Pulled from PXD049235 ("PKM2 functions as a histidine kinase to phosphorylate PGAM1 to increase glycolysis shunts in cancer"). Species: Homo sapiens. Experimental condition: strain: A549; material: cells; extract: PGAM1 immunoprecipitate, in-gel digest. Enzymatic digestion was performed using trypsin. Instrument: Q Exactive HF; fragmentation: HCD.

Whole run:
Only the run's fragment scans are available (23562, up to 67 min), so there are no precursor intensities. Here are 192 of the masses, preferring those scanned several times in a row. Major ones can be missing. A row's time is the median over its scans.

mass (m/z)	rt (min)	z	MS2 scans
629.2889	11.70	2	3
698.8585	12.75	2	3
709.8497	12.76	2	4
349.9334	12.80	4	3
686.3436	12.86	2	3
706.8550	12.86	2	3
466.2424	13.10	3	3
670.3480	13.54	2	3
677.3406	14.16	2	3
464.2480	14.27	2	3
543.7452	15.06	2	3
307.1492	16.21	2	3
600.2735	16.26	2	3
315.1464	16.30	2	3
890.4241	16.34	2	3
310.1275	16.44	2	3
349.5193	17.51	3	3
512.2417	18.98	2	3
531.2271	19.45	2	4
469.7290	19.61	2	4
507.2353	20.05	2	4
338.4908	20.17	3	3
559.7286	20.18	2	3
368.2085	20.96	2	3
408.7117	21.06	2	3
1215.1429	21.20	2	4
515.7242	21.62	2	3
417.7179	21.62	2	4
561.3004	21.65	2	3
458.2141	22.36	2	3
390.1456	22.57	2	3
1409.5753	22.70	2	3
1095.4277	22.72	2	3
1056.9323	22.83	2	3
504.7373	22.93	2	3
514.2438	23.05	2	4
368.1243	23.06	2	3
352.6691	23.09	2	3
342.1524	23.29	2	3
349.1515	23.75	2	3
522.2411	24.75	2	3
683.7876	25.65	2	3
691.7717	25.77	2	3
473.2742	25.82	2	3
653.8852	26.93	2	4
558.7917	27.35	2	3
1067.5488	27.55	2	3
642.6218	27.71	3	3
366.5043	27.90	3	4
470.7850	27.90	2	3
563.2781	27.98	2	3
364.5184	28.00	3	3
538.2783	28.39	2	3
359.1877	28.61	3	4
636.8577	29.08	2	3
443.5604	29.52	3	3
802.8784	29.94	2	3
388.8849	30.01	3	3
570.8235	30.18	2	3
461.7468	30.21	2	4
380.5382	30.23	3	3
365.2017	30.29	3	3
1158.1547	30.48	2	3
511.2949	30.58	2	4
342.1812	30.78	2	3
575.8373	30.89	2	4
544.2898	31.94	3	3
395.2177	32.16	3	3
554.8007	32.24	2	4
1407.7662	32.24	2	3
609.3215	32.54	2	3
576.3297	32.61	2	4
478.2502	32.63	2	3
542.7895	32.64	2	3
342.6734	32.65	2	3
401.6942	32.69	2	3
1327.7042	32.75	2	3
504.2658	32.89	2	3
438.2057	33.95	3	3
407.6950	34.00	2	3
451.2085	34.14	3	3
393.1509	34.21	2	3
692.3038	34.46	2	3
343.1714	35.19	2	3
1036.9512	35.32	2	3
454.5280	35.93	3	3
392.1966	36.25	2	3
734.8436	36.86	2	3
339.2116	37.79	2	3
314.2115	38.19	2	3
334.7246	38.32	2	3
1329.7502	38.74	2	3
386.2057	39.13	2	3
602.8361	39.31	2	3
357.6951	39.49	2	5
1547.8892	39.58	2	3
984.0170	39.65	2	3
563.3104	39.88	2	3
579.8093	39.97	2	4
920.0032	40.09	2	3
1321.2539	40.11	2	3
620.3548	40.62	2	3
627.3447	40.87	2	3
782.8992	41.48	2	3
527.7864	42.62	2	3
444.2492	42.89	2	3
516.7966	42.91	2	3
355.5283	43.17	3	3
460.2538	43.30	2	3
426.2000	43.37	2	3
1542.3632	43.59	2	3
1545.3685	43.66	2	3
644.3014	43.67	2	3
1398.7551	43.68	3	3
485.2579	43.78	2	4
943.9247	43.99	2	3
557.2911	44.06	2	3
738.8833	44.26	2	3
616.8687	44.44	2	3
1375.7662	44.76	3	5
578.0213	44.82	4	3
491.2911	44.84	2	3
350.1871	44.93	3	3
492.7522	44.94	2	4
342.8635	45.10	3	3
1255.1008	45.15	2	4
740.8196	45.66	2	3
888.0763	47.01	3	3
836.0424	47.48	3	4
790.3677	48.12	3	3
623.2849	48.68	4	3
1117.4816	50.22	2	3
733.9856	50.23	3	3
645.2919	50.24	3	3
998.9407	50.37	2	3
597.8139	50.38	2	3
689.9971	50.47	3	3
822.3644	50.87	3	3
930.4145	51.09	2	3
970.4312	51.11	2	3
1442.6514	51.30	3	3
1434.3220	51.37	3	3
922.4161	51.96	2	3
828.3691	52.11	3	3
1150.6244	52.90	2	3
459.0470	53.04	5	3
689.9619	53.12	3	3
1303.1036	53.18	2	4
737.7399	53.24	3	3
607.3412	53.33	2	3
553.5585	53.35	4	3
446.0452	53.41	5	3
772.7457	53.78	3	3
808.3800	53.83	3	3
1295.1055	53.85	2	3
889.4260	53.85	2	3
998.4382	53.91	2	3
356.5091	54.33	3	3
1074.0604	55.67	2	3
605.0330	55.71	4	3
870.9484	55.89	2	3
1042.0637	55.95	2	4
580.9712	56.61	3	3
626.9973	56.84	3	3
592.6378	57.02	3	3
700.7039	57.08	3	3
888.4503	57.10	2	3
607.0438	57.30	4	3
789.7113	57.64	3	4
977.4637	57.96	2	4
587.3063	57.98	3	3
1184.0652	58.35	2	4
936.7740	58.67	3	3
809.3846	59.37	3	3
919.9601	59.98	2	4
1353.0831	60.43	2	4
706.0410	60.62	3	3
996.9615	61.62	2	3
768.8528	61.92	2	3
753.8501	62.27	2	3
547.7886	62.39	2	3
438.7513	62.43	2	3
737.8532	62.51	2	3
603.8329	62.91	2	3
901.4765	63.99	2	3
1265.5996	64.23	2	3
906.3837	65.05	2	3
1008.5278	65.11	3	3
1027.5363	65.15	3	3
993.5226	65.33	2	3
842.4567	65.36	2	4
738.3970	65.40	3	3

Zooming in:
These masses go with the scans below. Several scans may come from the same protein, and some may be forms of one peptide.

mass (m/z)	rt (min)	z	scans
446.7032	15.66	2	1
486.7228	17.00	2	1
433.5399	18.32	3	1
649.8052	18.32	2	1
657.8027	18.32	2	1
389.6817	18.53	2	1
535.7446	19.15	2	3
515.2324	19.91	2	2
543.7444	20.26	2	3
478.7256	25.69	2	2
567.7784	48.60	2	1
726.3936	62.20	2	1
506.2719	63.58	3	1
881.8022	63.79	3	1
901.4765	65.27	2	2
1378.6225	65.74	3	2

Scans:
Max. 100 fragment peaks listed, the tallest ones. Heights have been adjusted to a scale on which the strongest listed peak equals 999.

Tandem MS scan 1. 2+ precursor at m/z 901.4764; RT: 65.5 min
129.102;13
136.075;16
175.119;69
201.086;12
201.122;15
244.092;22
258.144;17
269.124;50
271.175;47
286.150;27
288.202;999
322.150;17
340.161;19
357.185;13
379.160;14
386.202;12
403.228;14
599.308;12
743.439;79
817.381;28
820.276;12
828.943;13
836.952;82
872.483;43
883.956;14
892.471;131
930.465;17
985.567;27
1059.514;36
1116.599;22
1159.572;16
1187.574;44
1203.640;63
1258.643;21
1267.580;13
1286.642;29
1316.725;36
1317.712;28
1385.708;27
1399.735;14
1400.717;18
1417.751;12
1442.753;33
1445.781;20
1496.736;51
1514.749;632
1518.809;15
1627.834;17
Ranking:
1. ERAEISMLEGAVLDIR (99%)
From: Glutathione S-transferase class-mu 26 kDa isozyme (P08515, Schistosoma japonicum)
Fragment matches: y1 (175.119), y2 (288.202), y3 (403.228), y7 (743.439), y8 (872.483), y9 (985.567), y10 (1116.599), y11 (1203.640), y12 (1316.725), y13 (1445.781), y15++ (836.952), b2 (286.150), b3 (357.185), b5 (599.308), b7 (817.381), b8 (930.465), b9 (1059.514), b11 (1187.574), b12 (1286.642), b13 (1399.735), b14 (1514.749), b15 (1627.834), y2-NH3 (271.175), y3-NH3 (386.202), b2-NH3 (269.124), b3-NH3 (340.161), b14-H2O (1496.736), a11 (1159.572), a12 (1258.643), precursor-H2O++ (892.471), internal AE (201.086), internal IS (201.122)

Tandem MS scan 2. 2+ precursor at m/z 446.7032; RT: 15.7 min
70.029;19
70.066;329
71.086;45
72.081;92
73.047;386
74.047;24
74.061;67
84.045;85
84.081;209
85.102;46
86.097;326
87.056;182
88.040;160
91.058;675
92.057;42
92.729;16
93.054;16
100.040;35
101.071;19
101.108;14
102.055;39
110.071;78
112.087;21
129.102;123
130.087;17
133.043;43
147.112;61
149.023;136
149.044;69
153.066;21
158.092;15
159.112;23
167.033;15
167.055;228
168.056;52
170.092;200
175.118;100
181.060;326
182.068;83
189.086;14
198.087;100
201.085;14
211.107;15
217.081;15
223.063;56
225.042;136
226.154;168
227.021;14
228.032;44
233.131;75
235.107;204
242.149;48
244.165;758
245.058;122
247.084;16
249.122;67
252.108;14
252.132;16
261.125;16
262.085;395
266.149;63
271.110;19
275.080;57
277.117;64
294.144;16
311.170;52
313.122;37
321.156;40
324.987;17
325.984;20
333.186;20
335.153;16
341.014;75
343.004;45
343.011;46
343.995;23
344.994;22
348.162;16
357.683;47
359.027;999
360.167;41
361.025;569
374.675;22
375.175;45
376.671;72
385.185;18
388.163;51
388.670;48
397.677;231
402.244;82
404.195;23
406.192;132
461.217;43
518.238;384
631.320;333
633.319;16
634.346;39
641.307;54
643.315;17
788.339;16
Ranking:
1. NM[Oxidation]LGGC[Carbamidomethyl]PK (99%)
From: Glutathione S-transferase class-mu 26 kDa isozyme (P08515, Schistosoma japonicum)
Fragment matches: y1 (147.112), y2 (244.165), y3 (404.195), y4 (461.217), y5 (518.238), y6 (631.320), b2 (262.085), y1-H2O (129.102), y1-NH3 (130.087), y2-H2O (226.154), b2-CH4SO (198.087), b2-NH3 (245.058), b3-CH4SO (311.170), a1 (87.056), internal GGC[Carbamidomethyl] (275.080), internal LGGC[Carbamidomethyl] (388.163), imm P (70.066), imm K-NH3 (84.081), imm L/I (86.097), imm K (101.108), imm C(cam) (133.043)

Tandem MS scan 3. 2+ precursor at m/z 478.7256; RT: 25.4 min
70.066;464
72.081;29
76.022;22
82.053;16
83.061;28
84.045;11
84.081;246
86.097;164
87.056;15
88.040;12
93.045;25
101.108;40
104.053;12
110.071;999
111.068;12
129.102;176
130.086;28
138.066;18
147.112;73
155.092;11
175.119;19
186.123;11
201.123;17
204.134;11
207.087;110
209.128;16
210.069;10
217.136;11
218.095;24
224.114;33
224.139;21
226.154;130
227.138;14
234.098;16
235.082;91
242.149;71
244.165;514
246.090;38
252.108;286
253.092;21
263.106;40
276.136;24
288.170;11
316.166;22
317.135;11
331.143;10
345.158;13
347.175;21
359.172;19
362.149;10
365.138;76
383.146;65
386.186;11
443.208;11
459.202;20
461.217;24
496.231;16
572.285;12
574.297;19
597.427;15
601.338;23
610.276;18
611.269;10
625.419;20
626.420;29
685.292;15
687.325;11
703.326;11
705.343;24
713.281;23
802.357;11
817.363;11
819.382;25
Ranking:
1. HNMLGGCPK (99%)
From: Glutathione S-transferase class-mu 26 kDa isozyme (P08515, Schistosoma japonicum)
Fragment matches: y1 (147.112), y2 (244.165), y3 (347.175), y5 (461.217), y6 (574.297), y7 (705.343), y8 (819.382), b2 (252.108), b3 (383.146), b4 (496.231), b6 (610.276), b7 (713.281), y1-H2O (129.102), y1-NH3 (130.086), y2-H2O (226.154), y2-NH3 (227.138), y4-H2O (386.186), y8-NH3 (802.357), b2-H2O (234.098), b2-NH3 (235.082), b3-H2O (365.138), a2 (224.114), a7 (685.292), internal NM-CO (218.095), internal NM (246.090), internal LGGC (331.143), internal NML (359.172), imm P (70.066), imm K-NH3 (84.081), imm L/I (86.097), imm N (87.056), imm K (101.108), imm M (104.053), imm H (110.071)

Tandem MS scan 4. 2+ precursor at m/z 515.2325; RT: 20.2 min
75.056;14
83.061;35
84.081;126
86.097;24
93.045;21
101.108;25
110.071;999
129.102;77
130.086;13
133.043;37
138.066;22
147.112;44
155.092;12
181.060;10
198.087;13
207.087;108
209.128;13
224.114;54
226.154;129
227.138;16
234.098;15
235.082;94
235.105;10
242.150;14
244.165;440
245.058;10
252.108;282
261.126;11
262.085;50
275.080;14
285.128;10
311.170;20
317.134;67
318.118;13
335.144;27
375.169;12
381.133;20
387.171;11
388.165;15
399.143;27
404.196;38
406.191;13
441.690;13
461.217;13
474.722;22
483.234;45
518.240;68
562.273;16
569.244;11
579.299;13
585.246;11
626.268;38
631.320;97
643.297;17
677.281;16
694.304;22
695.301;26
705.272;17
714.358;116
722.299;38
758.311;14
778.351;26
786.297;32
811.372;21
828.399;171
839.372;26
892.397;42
Compared with scan 3, the neutral mass is about 73.01 Da heavier. Shared peaks include that scan's b2, y1 and y2. Moved by the same mass: that scan's b4 to 569.244 (b5 here), b7 to 786.297, y7 to 778.351, y8 to 892.397.
Ranking:
1. HNM[Oxidation]LGGC[Carbamidomethyl]PK (99%)
From: Glutathione S-transferase class-mu 26 kDa isozyme (P08515, Schistosoma japonicum)
Fragment matches: y1 (147.112), y2 (244.165), y3 (404.196), y4 (461.217), y5 (518.240), y6 (631.320), y7 (778.351), y8 (892.397), b2 (252.108), b3 (399.143), b5 (569.244), b5++ (285.128), b6 (626.268), b7 (786.297), y1-H2O (129.102), y1-NH3 (130.086), y2-H2O (226.154), y2-NH3 (227.138), y3-NH3 (387.171), y7-CH4SO (714.358), y8-CH4SO (828.399), b2-H2O (234.098), b2-NH3 (235.082), b3-CH4SO (335.144), b3-H2O (381.133), b6-CH4SO (562.273), b7-CH4SO (722.299), a2 (224.114), precursor-CH4SO++ (483.234), internal M[Oxidation]L (261.126), internal NM[Oxidation] (262.085), internal GGC[Carbamidomethyl] (275.080), internal NM[Oxidation]L (375.169), internal LGGC[Carbamidomethyl] (388.165), imm K-NH3 (84.081), imm L/I (86.097), imm K (101.108), imm H (110.071), imm C(cam) (133.043)

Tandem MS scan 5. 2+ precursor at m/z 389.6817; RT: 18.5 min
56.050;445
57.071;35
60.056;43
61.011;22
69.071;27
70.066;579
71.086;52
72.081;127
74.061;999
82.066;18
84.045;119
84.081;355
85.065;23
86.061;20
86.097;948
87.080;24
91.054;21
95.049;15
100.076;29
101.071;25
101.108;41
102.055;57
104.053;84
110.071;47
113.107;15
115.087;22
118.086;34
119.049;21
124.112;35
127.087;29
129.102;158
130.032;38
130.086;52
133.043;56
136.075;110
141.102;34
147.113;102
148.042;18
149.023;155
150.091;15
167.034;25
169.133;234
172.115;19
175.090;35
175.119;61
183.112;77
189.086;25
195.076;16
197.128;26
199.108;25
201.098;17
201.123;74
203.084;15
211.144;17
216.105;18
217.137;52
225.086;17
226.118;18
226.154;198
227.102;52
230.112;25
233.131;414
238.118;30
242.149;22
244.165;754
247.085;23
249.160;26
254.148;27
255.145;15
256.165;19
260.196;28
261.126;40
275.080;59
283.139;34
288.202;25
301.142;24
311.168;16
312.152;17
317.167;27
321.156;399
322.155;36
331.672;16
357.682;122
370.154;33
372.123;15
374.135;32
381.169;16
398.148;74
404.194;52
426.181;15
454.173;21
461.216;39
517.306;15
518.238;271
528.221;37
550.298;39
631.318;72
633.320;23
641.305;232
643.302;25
Relative to scan 2, this peptide measures about 114.04 Da lighter. The peaks in common include that scan's y1, y2, y3, y4, y5 and y6.
Ranking:
1. M[Oxidation]LGGC[Carbamidomethyl]PK (99%)
From: Glutathione S-transferase class-mu 26 kDa isozyme (P08515, Schistosoma japonicum)
Fragment matches: y1 (147.113), y2 (244.165), y3 (404.194), y4 (461.216), y5 (518.238), y6 (631.318), b2 (261.126), y1-H2O (129.102), y1-NH3 (130.086), y2-H2O (226.154), b2-CH4SO (197.128), b3-CH4SO (254.148), b4-CH4SO (311.168), a2 (233.131), precursor-CH4SO++ (357.682), precursor-NH3++ (381.169), internal GGC[Carbamidomethyl] (275.080), imm P (70.066), imm K-NH3 (84.081), imm L/I (86.097), imm K (101.108), imm M (104.053), imm C(cam) (133.043)

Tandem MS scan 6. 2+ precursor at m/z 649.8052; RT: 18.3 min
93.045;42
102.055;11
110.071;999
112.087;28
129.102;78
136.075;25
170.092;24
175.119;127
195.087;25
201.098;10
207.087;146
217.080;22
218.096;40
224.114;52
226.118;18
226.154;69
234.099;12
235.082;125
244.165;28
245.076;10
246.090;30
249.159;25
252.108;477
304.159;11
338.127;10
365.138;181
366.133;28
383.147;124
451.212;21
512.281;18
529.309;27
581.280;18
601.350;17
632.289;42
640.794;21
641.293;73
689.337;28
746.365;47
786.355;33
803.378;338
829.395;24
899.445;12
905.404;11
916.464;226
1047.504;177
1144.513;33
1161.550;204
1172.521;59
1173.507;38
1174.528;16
Against scan 3, the neutral mass is about 342.16 Da heavier. The peaks in common include scan 3's b2 and b3. Shifted by that mass: that scan's y3 to 689.337 (y5 here), y5 to 803.378 (y7 here), y6 to 916.464 (y8 here), y7 to 1047.504 (y9 here), y8 to 1161.550 (y10 here).
Ranking:
1. HNMLGGC[Carbamidomethyl]PKER (99%)
From: Glutathione S-transferase class-mu 26 kDa isozyme (P08515, Schistosoma japonicum)
Fragment matches: y1 (175.119), y2 (304.159), y4 (529.309), y5 (689.337), y6 (746.365), y7 (803.378), y8 (916.464), y9 (1047.504), y10 (1161.550), y10++ (581.280), b2 (252.108), b3 (383.147), y4-NH3 (512.281), y7-NH3 (786.355), y8-NH3 (899.445), y10-NH3 (1144.513), b2-H2O (234.099), b2-NH3 (235.082), b3-H2O (365.138), a2 (224.114), precursor-H2O++ (640.794), precursor-NH3++ (641.293), internal NM-CO (218.096), internal PK (226.154), internal NM (246.090), imm E (102.055), imm H (110.071), imm R-NH3 (112.087)

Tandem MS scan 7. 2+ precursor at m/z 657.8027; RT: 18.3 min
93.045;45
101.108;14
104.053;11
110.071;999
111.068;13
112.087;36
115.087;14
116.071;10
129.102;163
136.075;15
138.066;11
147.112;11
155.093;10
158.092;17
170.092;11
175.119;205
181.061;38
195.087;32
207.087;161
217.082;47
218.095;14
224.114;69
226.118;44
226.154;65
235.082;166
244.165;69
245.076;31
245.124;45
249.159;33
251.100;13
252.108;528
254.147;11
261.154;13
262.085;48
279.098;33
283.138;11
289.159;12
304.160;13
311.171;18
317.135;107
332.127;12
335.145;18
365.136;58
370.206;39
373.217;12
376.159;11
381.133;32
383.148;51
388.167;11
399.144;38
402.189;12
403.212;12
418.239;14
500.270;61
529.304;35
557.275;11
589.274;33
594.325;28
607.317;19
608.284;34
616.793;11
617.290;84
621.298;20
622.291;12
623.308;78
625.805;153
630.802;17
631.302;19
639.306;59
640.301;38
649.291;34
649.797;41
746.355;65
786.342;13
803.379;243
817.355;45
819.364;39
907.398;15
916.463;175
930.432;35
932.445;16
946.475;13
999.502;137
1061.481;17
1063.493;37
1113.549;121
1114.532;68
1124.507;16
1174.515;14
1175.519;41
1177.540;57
Against scan 6, the neutral mass is about 15.99 Da heavier. Recurring here: that scan's b2, y1, y2, y4, y6, y7 and y8. Moved by the same mass, divided by the ion's charge: scan 6's b3 to 399.144, y9 to 1063.493, y10 to 1177.540, y10++ to 589.274.
Ranking:
1. HNM[Oxidation]LGGC[Carbamidomethyl]PKER (99%)
From: Glutathione S-transferase class-mu 26 kDa isozyme (P08515, Schistosoma japonicum)
Fragment matches: y1 (175.119), y2 (304.160), y4 (529.304), y6 (746.355), y7 (803.379), y7++ (402.189), y8 (916.463), y9 (1063.493), y10 (1177.540), y10++ (589.274), b2 (252.108), b3 (399.144), y1-NH3 (158.092), y9-CH4SO (999.502), y10-CH4SO (1113.549), y10-CH4SO++ (557.275), b2-NH3 (235.082), b3-CH4SO (335.145), b3-H2O (381.133), a2 (224.114), precursor-CH4SO++ (625.805), precursor-NH3++ (649.291), internal PK (226.154), internal NM[Oxidation] (262.085), imm K (101.108), imm M (104.053), imm H (110.071), imm R-NH3 (112.087), precursor-NH3++ 13C (649.797)

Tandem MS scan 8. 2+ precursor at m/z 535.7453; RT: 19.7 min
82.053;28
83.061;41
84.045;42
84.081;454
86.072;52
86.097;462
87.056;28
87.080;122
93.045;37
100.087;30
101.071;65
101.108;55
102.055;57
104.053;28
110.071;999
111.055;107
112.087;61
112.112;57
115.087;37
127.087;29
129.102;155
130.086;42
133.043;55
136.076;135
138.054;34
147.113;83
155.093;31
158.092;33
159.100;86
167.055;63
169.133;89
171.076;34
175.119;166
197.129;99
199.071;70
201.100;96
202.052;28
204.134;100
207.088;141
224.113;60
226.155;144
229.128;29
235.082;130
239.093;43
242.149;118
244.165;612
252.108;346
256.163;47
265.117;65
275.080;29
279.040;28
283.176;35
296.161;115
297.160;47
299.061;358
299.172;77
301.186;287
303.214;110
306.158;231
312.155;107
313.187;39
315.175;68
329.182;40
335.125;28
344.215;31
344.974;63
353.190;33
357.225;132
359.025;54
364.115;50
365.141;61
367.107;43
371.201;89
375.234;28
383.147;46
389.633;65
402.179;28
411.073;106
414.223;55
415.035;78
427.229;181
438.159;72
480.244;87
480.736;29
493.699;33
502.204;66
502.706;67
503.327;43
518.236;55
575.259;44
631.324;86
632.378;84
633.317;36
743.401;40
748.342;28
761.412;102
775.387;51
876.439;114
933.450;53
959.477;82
Ranking:
1. HNM[Carbamidomethyl]LGGC[Carbamidomethyl]PK (40%)
From: Glutathione S-transferase class-mu 26 kDa isozyme (P08515, Schistosoma japonicum), if the peptide is right
Fragment matches: y1 (147.113), y2 (244.165), y5 (518.236), y6 (631.324), b2 (252.108), y1-H2O (129.102), y1-NH3 (130.086), y2-H2O (226.155), b2-NH3 (235.082), a2 (224.113), internal GGC[Carbamidomethyl] (275.080), imm K-NH3 (84.081), imm L/I (86.097), imm N (87.056), imm K (101.108), imm M (104.053), imm H (110.071), imm C(cam) (133.043)

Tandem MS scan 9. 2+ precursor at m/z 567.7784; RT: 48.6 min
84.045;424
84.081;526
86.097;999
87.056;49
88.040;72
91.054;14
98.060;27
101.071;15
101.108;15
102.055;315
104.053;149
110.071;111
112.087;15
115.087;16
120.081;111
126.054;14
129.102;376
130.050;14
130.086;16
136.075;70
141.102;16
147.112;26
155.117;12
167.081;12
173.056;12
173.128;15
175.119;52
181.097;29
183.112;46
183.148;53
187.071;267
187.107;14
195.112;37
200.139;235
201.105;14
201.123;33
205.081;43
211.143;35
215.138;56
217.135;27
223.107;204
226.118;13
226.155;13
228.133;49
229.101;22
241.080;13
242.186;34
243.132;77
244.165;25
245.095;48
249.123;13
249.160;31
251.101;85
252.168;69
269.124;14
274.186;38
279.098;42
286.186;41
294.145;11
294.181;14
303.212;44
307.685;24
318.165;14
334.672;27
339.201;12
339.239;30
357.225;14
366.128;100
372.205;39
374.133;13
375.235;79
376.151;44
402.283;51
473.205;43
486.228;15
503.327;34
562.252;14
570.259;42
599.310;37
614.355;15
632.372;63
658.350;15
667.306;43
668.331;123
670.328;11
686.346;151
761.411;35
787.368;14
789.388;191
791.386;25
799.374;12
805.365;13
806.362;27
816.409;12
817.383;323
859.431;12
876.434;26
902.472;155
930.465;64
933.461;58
Relative to scan 1, the neutral mass is about 667.40 Da lighter. The peaks in common include that scan's b5, b7 and b8. Moved by the same mass: scan 1's y8 to 205.081 (y2 here), y9 to 318.165 (y3 here).
Ranking:
1. ERAEISMLEG (98%)
From: Glutathione S-transferase class-mu 26 kDa isozyme (P08515, Schistosoma japonicum)
Fragment matches: y2 (205.081), y3 (318.165), b4 (486.228), b5 (599.310), b6 (686.346), b7 (817.383), b8 (930.465), y2-H2O (187.071), b2-NH3 (269.124), b6-H2O (668.331), b6-H2O++ (334.672), b7-H2O (799.374), a1 (102.055), a6 (658.350), a7 (789.388), a8 (902.472), imm E-H2O (84.045), imm L/I (86.097), imm M (104.053), imm R-NH3 (112.087)

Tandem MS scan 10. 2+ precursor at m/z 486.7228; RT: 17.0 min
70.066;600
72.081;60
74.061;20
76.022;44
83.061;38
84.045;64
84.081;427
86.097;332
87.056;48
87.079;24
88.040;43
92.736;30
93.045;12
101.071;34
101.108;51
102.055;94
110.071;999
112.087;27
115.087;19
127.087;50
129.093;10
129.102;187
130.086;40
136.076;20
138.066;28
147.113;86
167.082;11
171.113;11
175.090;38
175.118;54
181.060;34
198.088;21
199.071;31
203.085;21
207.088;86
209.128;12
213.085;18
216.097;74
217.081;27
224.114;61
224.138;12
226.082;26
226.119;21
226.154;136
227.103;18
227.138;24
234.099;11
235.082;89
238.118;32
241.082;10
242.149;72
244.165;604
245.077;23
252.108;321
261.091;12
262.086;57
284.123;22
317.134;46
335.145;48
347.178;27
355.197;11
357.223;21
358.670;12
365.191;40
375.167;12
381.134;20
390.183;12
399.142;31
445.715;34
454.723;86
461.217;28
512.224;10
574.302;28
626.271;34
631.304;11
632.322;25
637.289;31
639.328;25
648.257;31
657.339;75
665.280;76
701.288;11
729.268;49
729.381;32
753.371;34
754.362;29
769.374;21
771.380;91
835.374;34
Compared with scan 4, the neutral mass is about 57.02 Da lighter. Shared peaks include scan 4's b2, b3, b6, y1 and y2. Shifted by that mass: scan 4's b5 to 512.224 (b4 here), b7 to 729.268, y3 to 347.178, y5 to 461.217, y6 to 574.302.
Ranking:
1. HNM[Oxidation]LGGCPK (99%)
From: Glutathione S-transferase class-mu 26 kDa isozyme (P08515, Schistosoma japonicum)
Fragment matches: y1 (147.113), y2 (244.165), y3 (347.178), y5 (461.217), y6 (574.302), y8 (835.374), b2 (252.108), b3 (399.142), b4 (512.224), b6 (626.271), b7 (729.268), y1-H2O (129.102), y1-NH3 (130.086), y2-H2O (226.154), y2-NH3 (227.138), y7-CH4SO (657.339), y8-CH4SO (771.380), b2-H2O (234.099), b2-NH3 (235.082), b3-CH4SO (335.145), b3-H2O (381.134), b7-CH4SO (665.280), a2 (224.114), a7 (701.288), precursor-CH4SO++ (454.723), internal LG (171.113), internal NM[Oxidation] (262.086), internal NM[Oxidation]L (375.167), imm P (70.066), imm K-NH3 (84.081), imm L/I (86.097), imm N (87.056), imm K (101.108), imm H (110.071)

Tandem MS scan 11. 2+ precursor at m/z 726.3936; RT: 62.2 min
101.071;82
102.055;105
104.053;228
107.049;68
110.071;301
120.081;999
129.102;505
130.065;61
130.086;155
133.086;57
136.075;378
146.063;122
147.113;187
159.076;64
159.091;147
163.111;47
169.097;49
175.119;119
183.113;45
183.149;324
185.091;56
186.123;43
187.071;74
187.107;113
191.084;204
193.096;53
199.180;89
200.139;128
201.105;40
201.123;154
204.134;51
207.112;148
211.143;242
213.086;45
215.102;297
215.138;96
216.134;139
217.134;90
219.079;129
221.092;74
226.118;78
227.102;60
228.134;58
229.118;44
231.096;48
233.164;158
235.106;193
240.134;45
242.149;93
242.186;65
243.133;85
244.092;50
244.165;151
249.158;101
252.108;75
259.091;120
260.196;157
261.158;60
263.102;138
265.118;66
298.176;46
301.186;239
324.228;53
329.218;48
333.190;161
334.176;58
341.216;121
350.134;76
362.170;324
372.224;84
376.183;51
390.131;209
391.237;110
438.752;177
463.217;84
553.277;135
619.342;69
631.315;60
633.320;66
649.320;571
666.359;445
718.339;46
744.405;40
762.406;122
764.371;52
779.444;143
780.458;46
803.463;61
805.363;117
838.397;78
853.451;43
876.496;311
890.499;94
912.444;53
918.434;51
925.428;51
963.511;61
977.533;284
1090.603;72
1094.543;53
Ranking:
1. VDFLSKLP[Oxidation]EM[Oxidation]LK (75%)
From: Glutathione S-transferase class-mu 26 kDa isozyme (P08515, Schistosoma japonicum), if the peptide is right
Fragment matches: y1 (147.113), y2 (260.196), y5 (649.320), y6 (762.406), y7 (890.499), y8 (977.533), y10++ (619.342), b2 (215.102), b3 (362.170), b7 (803.463), y1-H2O (129.102), y1-NH3 (130.086), y2-H2O (242.186), y5-H2O (631.315), a2 (187.107), a3 (334.176), internal LSK (329.218), internal DFL (376.183), internal P[Oxidation]EM[Oxidation] (390.131), internal DFLS (463.217), imm E (102.055), imm M (104.053), imm F (120.081)

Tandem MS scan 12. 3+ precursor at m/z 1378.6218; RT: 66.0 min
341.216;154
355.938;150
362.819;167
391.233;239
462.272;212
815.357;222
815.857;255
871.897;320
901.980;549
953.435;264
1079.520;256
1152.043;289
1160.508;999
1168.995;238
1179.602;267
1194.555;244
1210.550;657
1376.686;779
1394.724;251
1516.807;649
Ranking:
1. TYLN[Deamidated]GDHVTHPDFMLYDALDVVLYM[Oxidation]DPMC[Carbamidomethyl]LDAFPK (25%)
2. TYLN[Deamidated]GDHVTHPDFMLYDALDVVLYMDPM[Oxidation]C[Carbamidomethyl]LDAFPK (25%)
From: Glutathione S-transferase class-mu 26 kDa isozyme (P08515, Schistosoma japonicum), if the peptide is right
Fragment matches, assuming the first: y3 (391.233), y4 (462.272), b14++ (815.357), b15++ (871.897), b16++ (953.435), b20++ (1160.508), b14++ 13C (815.857)

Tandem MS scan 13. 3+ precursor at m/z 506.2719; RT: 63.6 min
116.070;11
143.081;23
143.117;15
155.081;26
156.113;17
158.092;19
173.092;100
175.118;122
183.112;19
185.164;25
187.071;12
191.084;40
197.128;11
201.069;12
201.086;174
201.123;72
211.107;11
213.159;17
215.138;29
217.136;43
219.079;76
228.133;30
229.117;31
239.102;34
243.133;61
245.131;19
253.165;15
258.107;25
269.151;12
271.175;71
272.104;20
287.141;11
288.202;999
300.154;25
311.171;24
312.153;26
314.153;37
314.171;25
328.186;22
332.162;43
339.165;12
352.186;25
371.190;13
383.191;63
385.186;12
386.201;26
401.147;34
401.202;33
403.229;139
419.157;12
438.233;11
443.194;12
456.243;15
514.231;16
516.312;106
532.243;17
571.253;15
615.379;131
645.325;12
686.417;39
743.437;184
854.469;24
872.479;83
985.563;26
Compared with scan 1, the neutral mass is about 285.14 Da lighter. Recurring here: that scan's y1, y2, y3, y7, y8 and y9. Moved by the same mass: that scan's b5 to 314.171 (b3 here), b7 to 532.243 (b5 here), b8 to 645.325 (b6 here).
Ranking:
1. AEISMLEGAVLDIR (99%)
From: Glutathione S-transferase class-mu 26 kDa isozyme (P08515, Schistosoma japonicum)
Fragment matches: y1 (175.118), y2 (288.202), y3 (403.229), y4 (516.312), y5 (615.379), y6 (686.417), y7 (743.437), y8 (872.479), y9 (985.563), b2 (201.086), b3 (314.171), b4 (401.202), b5 (532.243), b6 (645.325), y1-NH3 (158.092), y2-NH3 (271.175), y3-NH3 (386.201), y8-H2O (854.469), b4-H2O (383.191), b5-H2O (514.231), a2 (173.092), internal IS-H2O (183.112), internal VL-CO (185.164), internal EG (187.071), internal SM-CO (191.084), internal SM-H2O (201.069), internal IS (201.123), internal VL (213.159), internal EI-CO (215.138), internal ML-CO (217.136), internal SM (219.079), internal GAV (228.133), internal LD (229.117), internal EI (243.133), internal ML (245.131), internal EGA (258.107), internal LEG (300.154), internal ISM-H2O (314.153), internal VLD (328.186), internal ISM (332.162), internal LEGA (371.190)

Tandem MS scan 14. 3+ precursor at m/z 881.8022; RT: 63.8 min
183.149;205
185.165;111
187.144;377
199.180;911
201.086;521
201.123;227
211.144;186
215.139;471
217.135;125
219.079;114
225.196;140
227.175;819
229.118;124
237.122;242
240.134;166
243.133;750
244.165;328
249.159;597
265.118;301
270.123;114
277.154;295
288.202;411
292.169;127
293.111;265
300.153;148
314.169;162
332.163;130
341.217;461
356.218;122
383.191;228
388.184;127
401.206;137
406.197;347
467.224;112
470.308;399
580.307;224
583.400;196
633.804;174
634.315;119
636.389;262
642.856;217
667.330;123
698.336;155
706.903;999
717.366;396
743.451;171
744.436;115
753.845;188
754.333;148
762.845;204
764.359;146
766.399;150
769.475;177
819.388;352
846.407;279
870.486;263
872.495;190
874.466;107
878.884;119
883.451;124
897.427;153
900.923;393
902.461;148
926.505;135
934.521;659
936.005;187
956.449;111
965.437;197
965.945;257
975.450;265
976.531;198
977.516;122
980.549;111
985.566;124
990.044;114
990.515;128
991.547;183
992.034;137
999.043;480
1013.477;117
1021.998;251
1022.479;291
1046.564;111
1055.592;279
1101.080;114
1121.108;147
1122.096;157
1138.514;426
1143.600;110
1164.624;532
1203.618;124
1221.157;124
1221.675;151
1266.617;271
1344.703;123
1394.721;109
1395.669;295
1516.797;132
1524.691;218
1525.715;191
Ranking:
1. AEISMLEGAVLDIRYGVSRIAYSK at M+2 (90%)
From: Glutathione S-transferase class-mu 26 kDa isozyme (P08515, Schistosoma japonicum)
Fragment matches: y9 (980.549), y10 (1143.600), y12++ (706.903), y15++ (870.486), y17++ (934.521), y18++ (999.043), y19++ (1055.592), y20++ (1121.108), y21++ (1164.624), y22++ (1221.157), b2 (201.086), b3 (314.169), b4 (401.206), y18-H2O++ (990.044), y18-NH3++ (990.515), y19-H2O++ (1046.564), b4-H2O (383.191), internal LEG (300.153), internal ISM (332.163), internal GAVL (341.217)

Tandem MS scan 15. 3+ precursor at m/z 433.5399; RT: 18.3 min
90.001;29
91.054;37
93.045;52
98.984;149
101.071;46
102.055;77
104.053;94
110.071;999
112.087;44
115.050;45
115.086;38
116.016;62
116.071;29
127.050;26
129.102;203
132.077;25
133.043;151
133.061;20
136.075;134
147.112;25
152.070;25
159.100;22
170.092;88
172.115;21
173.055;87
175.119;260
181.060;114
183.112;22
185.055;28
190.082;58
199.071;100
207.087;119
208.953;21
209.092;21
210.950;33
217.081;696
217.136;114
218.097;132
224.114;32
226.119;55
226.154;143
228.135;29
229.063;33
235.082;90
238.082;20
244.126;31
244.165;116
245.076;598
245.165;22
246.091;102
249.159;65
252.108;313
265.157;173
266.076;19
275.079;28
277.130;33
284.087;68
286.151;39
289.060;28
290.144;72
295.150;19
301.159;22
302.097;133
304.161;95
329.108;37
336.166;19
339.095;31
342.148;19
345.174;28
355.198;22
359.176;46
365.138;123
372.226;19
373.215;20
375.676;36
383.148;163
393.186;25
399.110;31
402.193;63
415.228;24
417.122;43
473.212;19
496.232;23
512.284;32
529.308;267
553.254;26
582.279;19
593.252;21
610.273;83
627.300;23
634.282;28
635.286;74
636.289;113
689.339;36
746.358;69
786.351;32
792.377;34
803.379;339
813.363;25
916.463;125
The same neutral mass as scan 6, in a different charge state and at about the same time. The peaks in common include scan 6's b3, y1, y2, y4, y5, y6, y7 and y8.
Ranking:
1. HNMLGGC[Carbamidomethyl]PKER (99%)
From: Glutathione S-transferase class-mu 26 kDa isozyme (P08515, Schistosoma japonicum)
Fragment matches: y1 (175.119), y2 (304.161), y4 (529.308), y4++ (265.157), y5 (689.339), y5++ (345.174), y6 (746.358), y7 (803.379), y7++ (402.193), y8 (916.463), b2 (252.108), b3 (383.148), b4 (496.232), b5 (553.254), b5++ (277.130), b6 (610.273), y2-H2O (286.151), y3-NH3 (415.228), y4-NH3 (512.284), y5-H2O++ (336.166), y7-NH3 (786.351), y7-H2O++ (393.186), b2-NH3 (235.082), b3-H2O (365.138), b6-NH3 (593.252), a2 (224.114), a6 (582.279), internal GG (115.050), internal NM-CO (218.097), internal PK (226.154), internal LGG (228.135), internal NM (246.091), internal GGC[Carbamidomethyl] (275.079), internal PKE (355.198), internal NML (359.176), imm E (102.055), imm M (104.053), imm H (110.071), imm R-NH3 (112.087), imm C(cam) (133.043)

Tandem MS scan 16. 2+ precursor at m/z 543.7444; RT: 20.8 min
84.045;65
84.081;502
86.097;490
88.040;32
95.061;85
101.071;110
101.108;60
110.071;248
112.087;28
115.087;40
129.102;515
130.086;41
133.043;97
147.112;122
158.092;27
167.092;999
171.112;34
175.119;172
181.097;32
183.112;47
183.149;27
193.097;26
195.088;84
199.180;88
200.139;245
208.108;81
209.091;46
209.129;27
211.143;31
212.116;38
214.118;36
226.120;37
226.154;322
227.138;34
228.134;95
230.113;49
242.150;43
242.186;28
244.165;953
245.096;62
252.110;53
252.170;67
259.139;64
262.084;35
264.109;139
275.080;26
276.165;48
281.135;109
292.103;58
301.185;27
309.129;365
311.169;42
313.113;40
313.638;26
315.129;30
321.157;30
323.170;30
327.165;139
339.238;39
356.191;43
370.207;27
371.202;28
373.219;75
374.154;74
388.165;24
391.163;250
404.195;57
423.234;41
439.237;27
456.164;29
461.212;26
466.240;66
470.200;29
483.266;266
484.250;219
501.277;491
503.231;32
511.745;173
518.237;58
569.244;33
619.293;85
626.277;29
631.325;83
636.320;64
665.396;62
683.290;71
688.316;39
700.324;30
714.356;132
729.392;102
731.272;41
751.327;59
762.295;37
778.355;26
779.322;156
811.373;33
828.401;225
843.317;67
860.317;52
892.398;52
Compared with scan 4, the neutral mass is about 57.02 Da heavier. Shared peaks include scan 4's y1, y2, y3, y4, y5, y6, y7 and y8. Shifted by that mass, divided by the ion's charge: that scan's b2 to 309.129, b3 to 456.164, b5++ to 313.638, b6 to 683.290, b7 to 843.317.
Ranking:
1. H[Carbamidomethyl]NM[Oxidation]LGGC[Carbamidomethyl]PK (60%)
2. [Carbamidomethyl]-HNM[Oxidation]LGGC[Carbamidomethyl]PK (30%)
From: Glutathione S-transferase class-mu 26 kDa isozyme (P08515, Schistosoma japonicum)
Fragment matches, assuming the first: y1 (147.112), y2 (244.165), y3 (404.195), y4 (461.212), y5 (518.237), y6 (631.325), y7 (778.355), y8 (892.398), b2 (309.129), b3 (456.164), b4 (569.244), b5++ (313.638), b6 (683.290), b7 (843.317), y1-H2O (129.102), y1-NH3 (130.086), y2-H2O (226.154), y2-NH3 (227.138), y7-CH4SO (714.356), y8-CH4SO (828.401), b2-NH3 (292.103), b6-CH4SO (619.293), b7-CH4SO (779.322), a1 (167.092), a2 (281.135), precursor-CH4SO++ (511.745), internal LGG (228.134), internal GGC[Carbamidomethyl] (275.080), internal LGGC[Carbamidomethyl] (388.165), imm K-NH3 (84.081), imm L/I (86.097), imm K (101.108), imm H (110.071), imm C(cam) (133.043)

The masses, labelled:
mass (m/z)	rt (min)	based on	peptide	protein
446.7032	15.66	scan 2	NM[Oxidation]LGGC[Carbamidomethyl]PK	Glutathione S-transferase class-mu 26 kDa isozyme (P08515)
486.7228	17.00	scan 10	HNM[Oxidation]LGGCPK	Glutathione S-transferase class-mu 26 kDa isozyme (P08515)
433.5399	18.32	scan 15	HNMLGGC[Carbamidomethyl]PKER	Glutathione S-transferase class-mu 26 kDa isozyme (P08515)
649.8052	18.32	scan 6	HNMLGGC[Carbamidomethyl]PKER	Glutathione S-transferase class-mu 26 kDa isozyme (P08515)
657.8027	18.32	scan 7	HNM[Oxidation]LGGC[Carbamidomethyl]PKER	Glutathione S-transferase class-mu 26 kDa isozyme (P08515)
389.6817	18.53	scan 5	M[Oxidation]LGGC[Carbamidomethyl]PK	Glutathione S-transferase class-mu 26 kDa isozyme (P08515)
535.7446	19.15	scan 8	HNM[Carbamidomethyl]LGGC[Carbamidomethyl]PK (only a guess)	Glutathione S-transferase class-mu 26 kDa isozyme (P08515), if the peptide is right
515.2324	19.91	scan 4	HNM[Oxidation]LGGC[Carbamidomethyl]PK	Glutathione S-transferase class-mu 26 kDa isozyme (P08515)
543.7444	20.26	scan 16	H[Carbamidomethyl]NM[Oxidation]LGGC[Carbamidomethyl]PK (site uncertain)	Glutathione S-transferase class-mu 26 kDa isozyme (P08515)
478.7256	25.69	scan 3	HNMLGGCPK	Glutathione S-transferase class-mu 26 kDa isozyme (P08515)
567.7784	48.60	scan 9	ERAEISMLEG	Glutathione S-transferase class-mu 26 kDa isozyme (P08515)
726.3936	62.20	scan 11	VDFLSKLP[Oxidation]EM[Oxidation]LK (uncertain)	Glutathione S-transferase class-mu 26 kDa isozyme (P08515), if the peptide is right
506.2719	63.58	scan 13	AEISMLEGAVLDIR	Glutathione S-transferase class-mu 26 kDa isozyme (P08515)
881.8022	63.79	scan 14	AEISMLEGAVLDIRYGVSRIAYSK at M+2	Glutathione S-transferase class-mu 26 kDa isozyme (P08515)
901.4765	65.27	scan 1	ERAEISMLEGAVLDIR	Glutathione S-transferase class-mu 26 kDa isozyme (P08515)
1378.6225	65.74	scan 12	TYLN[Deamidated]GDHVTHPDFMLYDALDVVLYM[Oxidation]DPMC[Carbamidomethyl]LDAFPK (only a guess)	Glutathione S-transferase class-mu 26 kDa isozyme (P08515), if the peptide is right

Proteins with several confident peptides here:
- Scans 1, 2, 3, 4, 5, 6, 7, 9, 10, 13, 14, 15 and 16: 8 peptides of Glutathione S-transferase class-mu 26 kDa isozyme (P08515, Schistosoma japonicum). These scans cover residues 79-113 of its 218 residues. Scans 8, 11 and 12 may belong here too.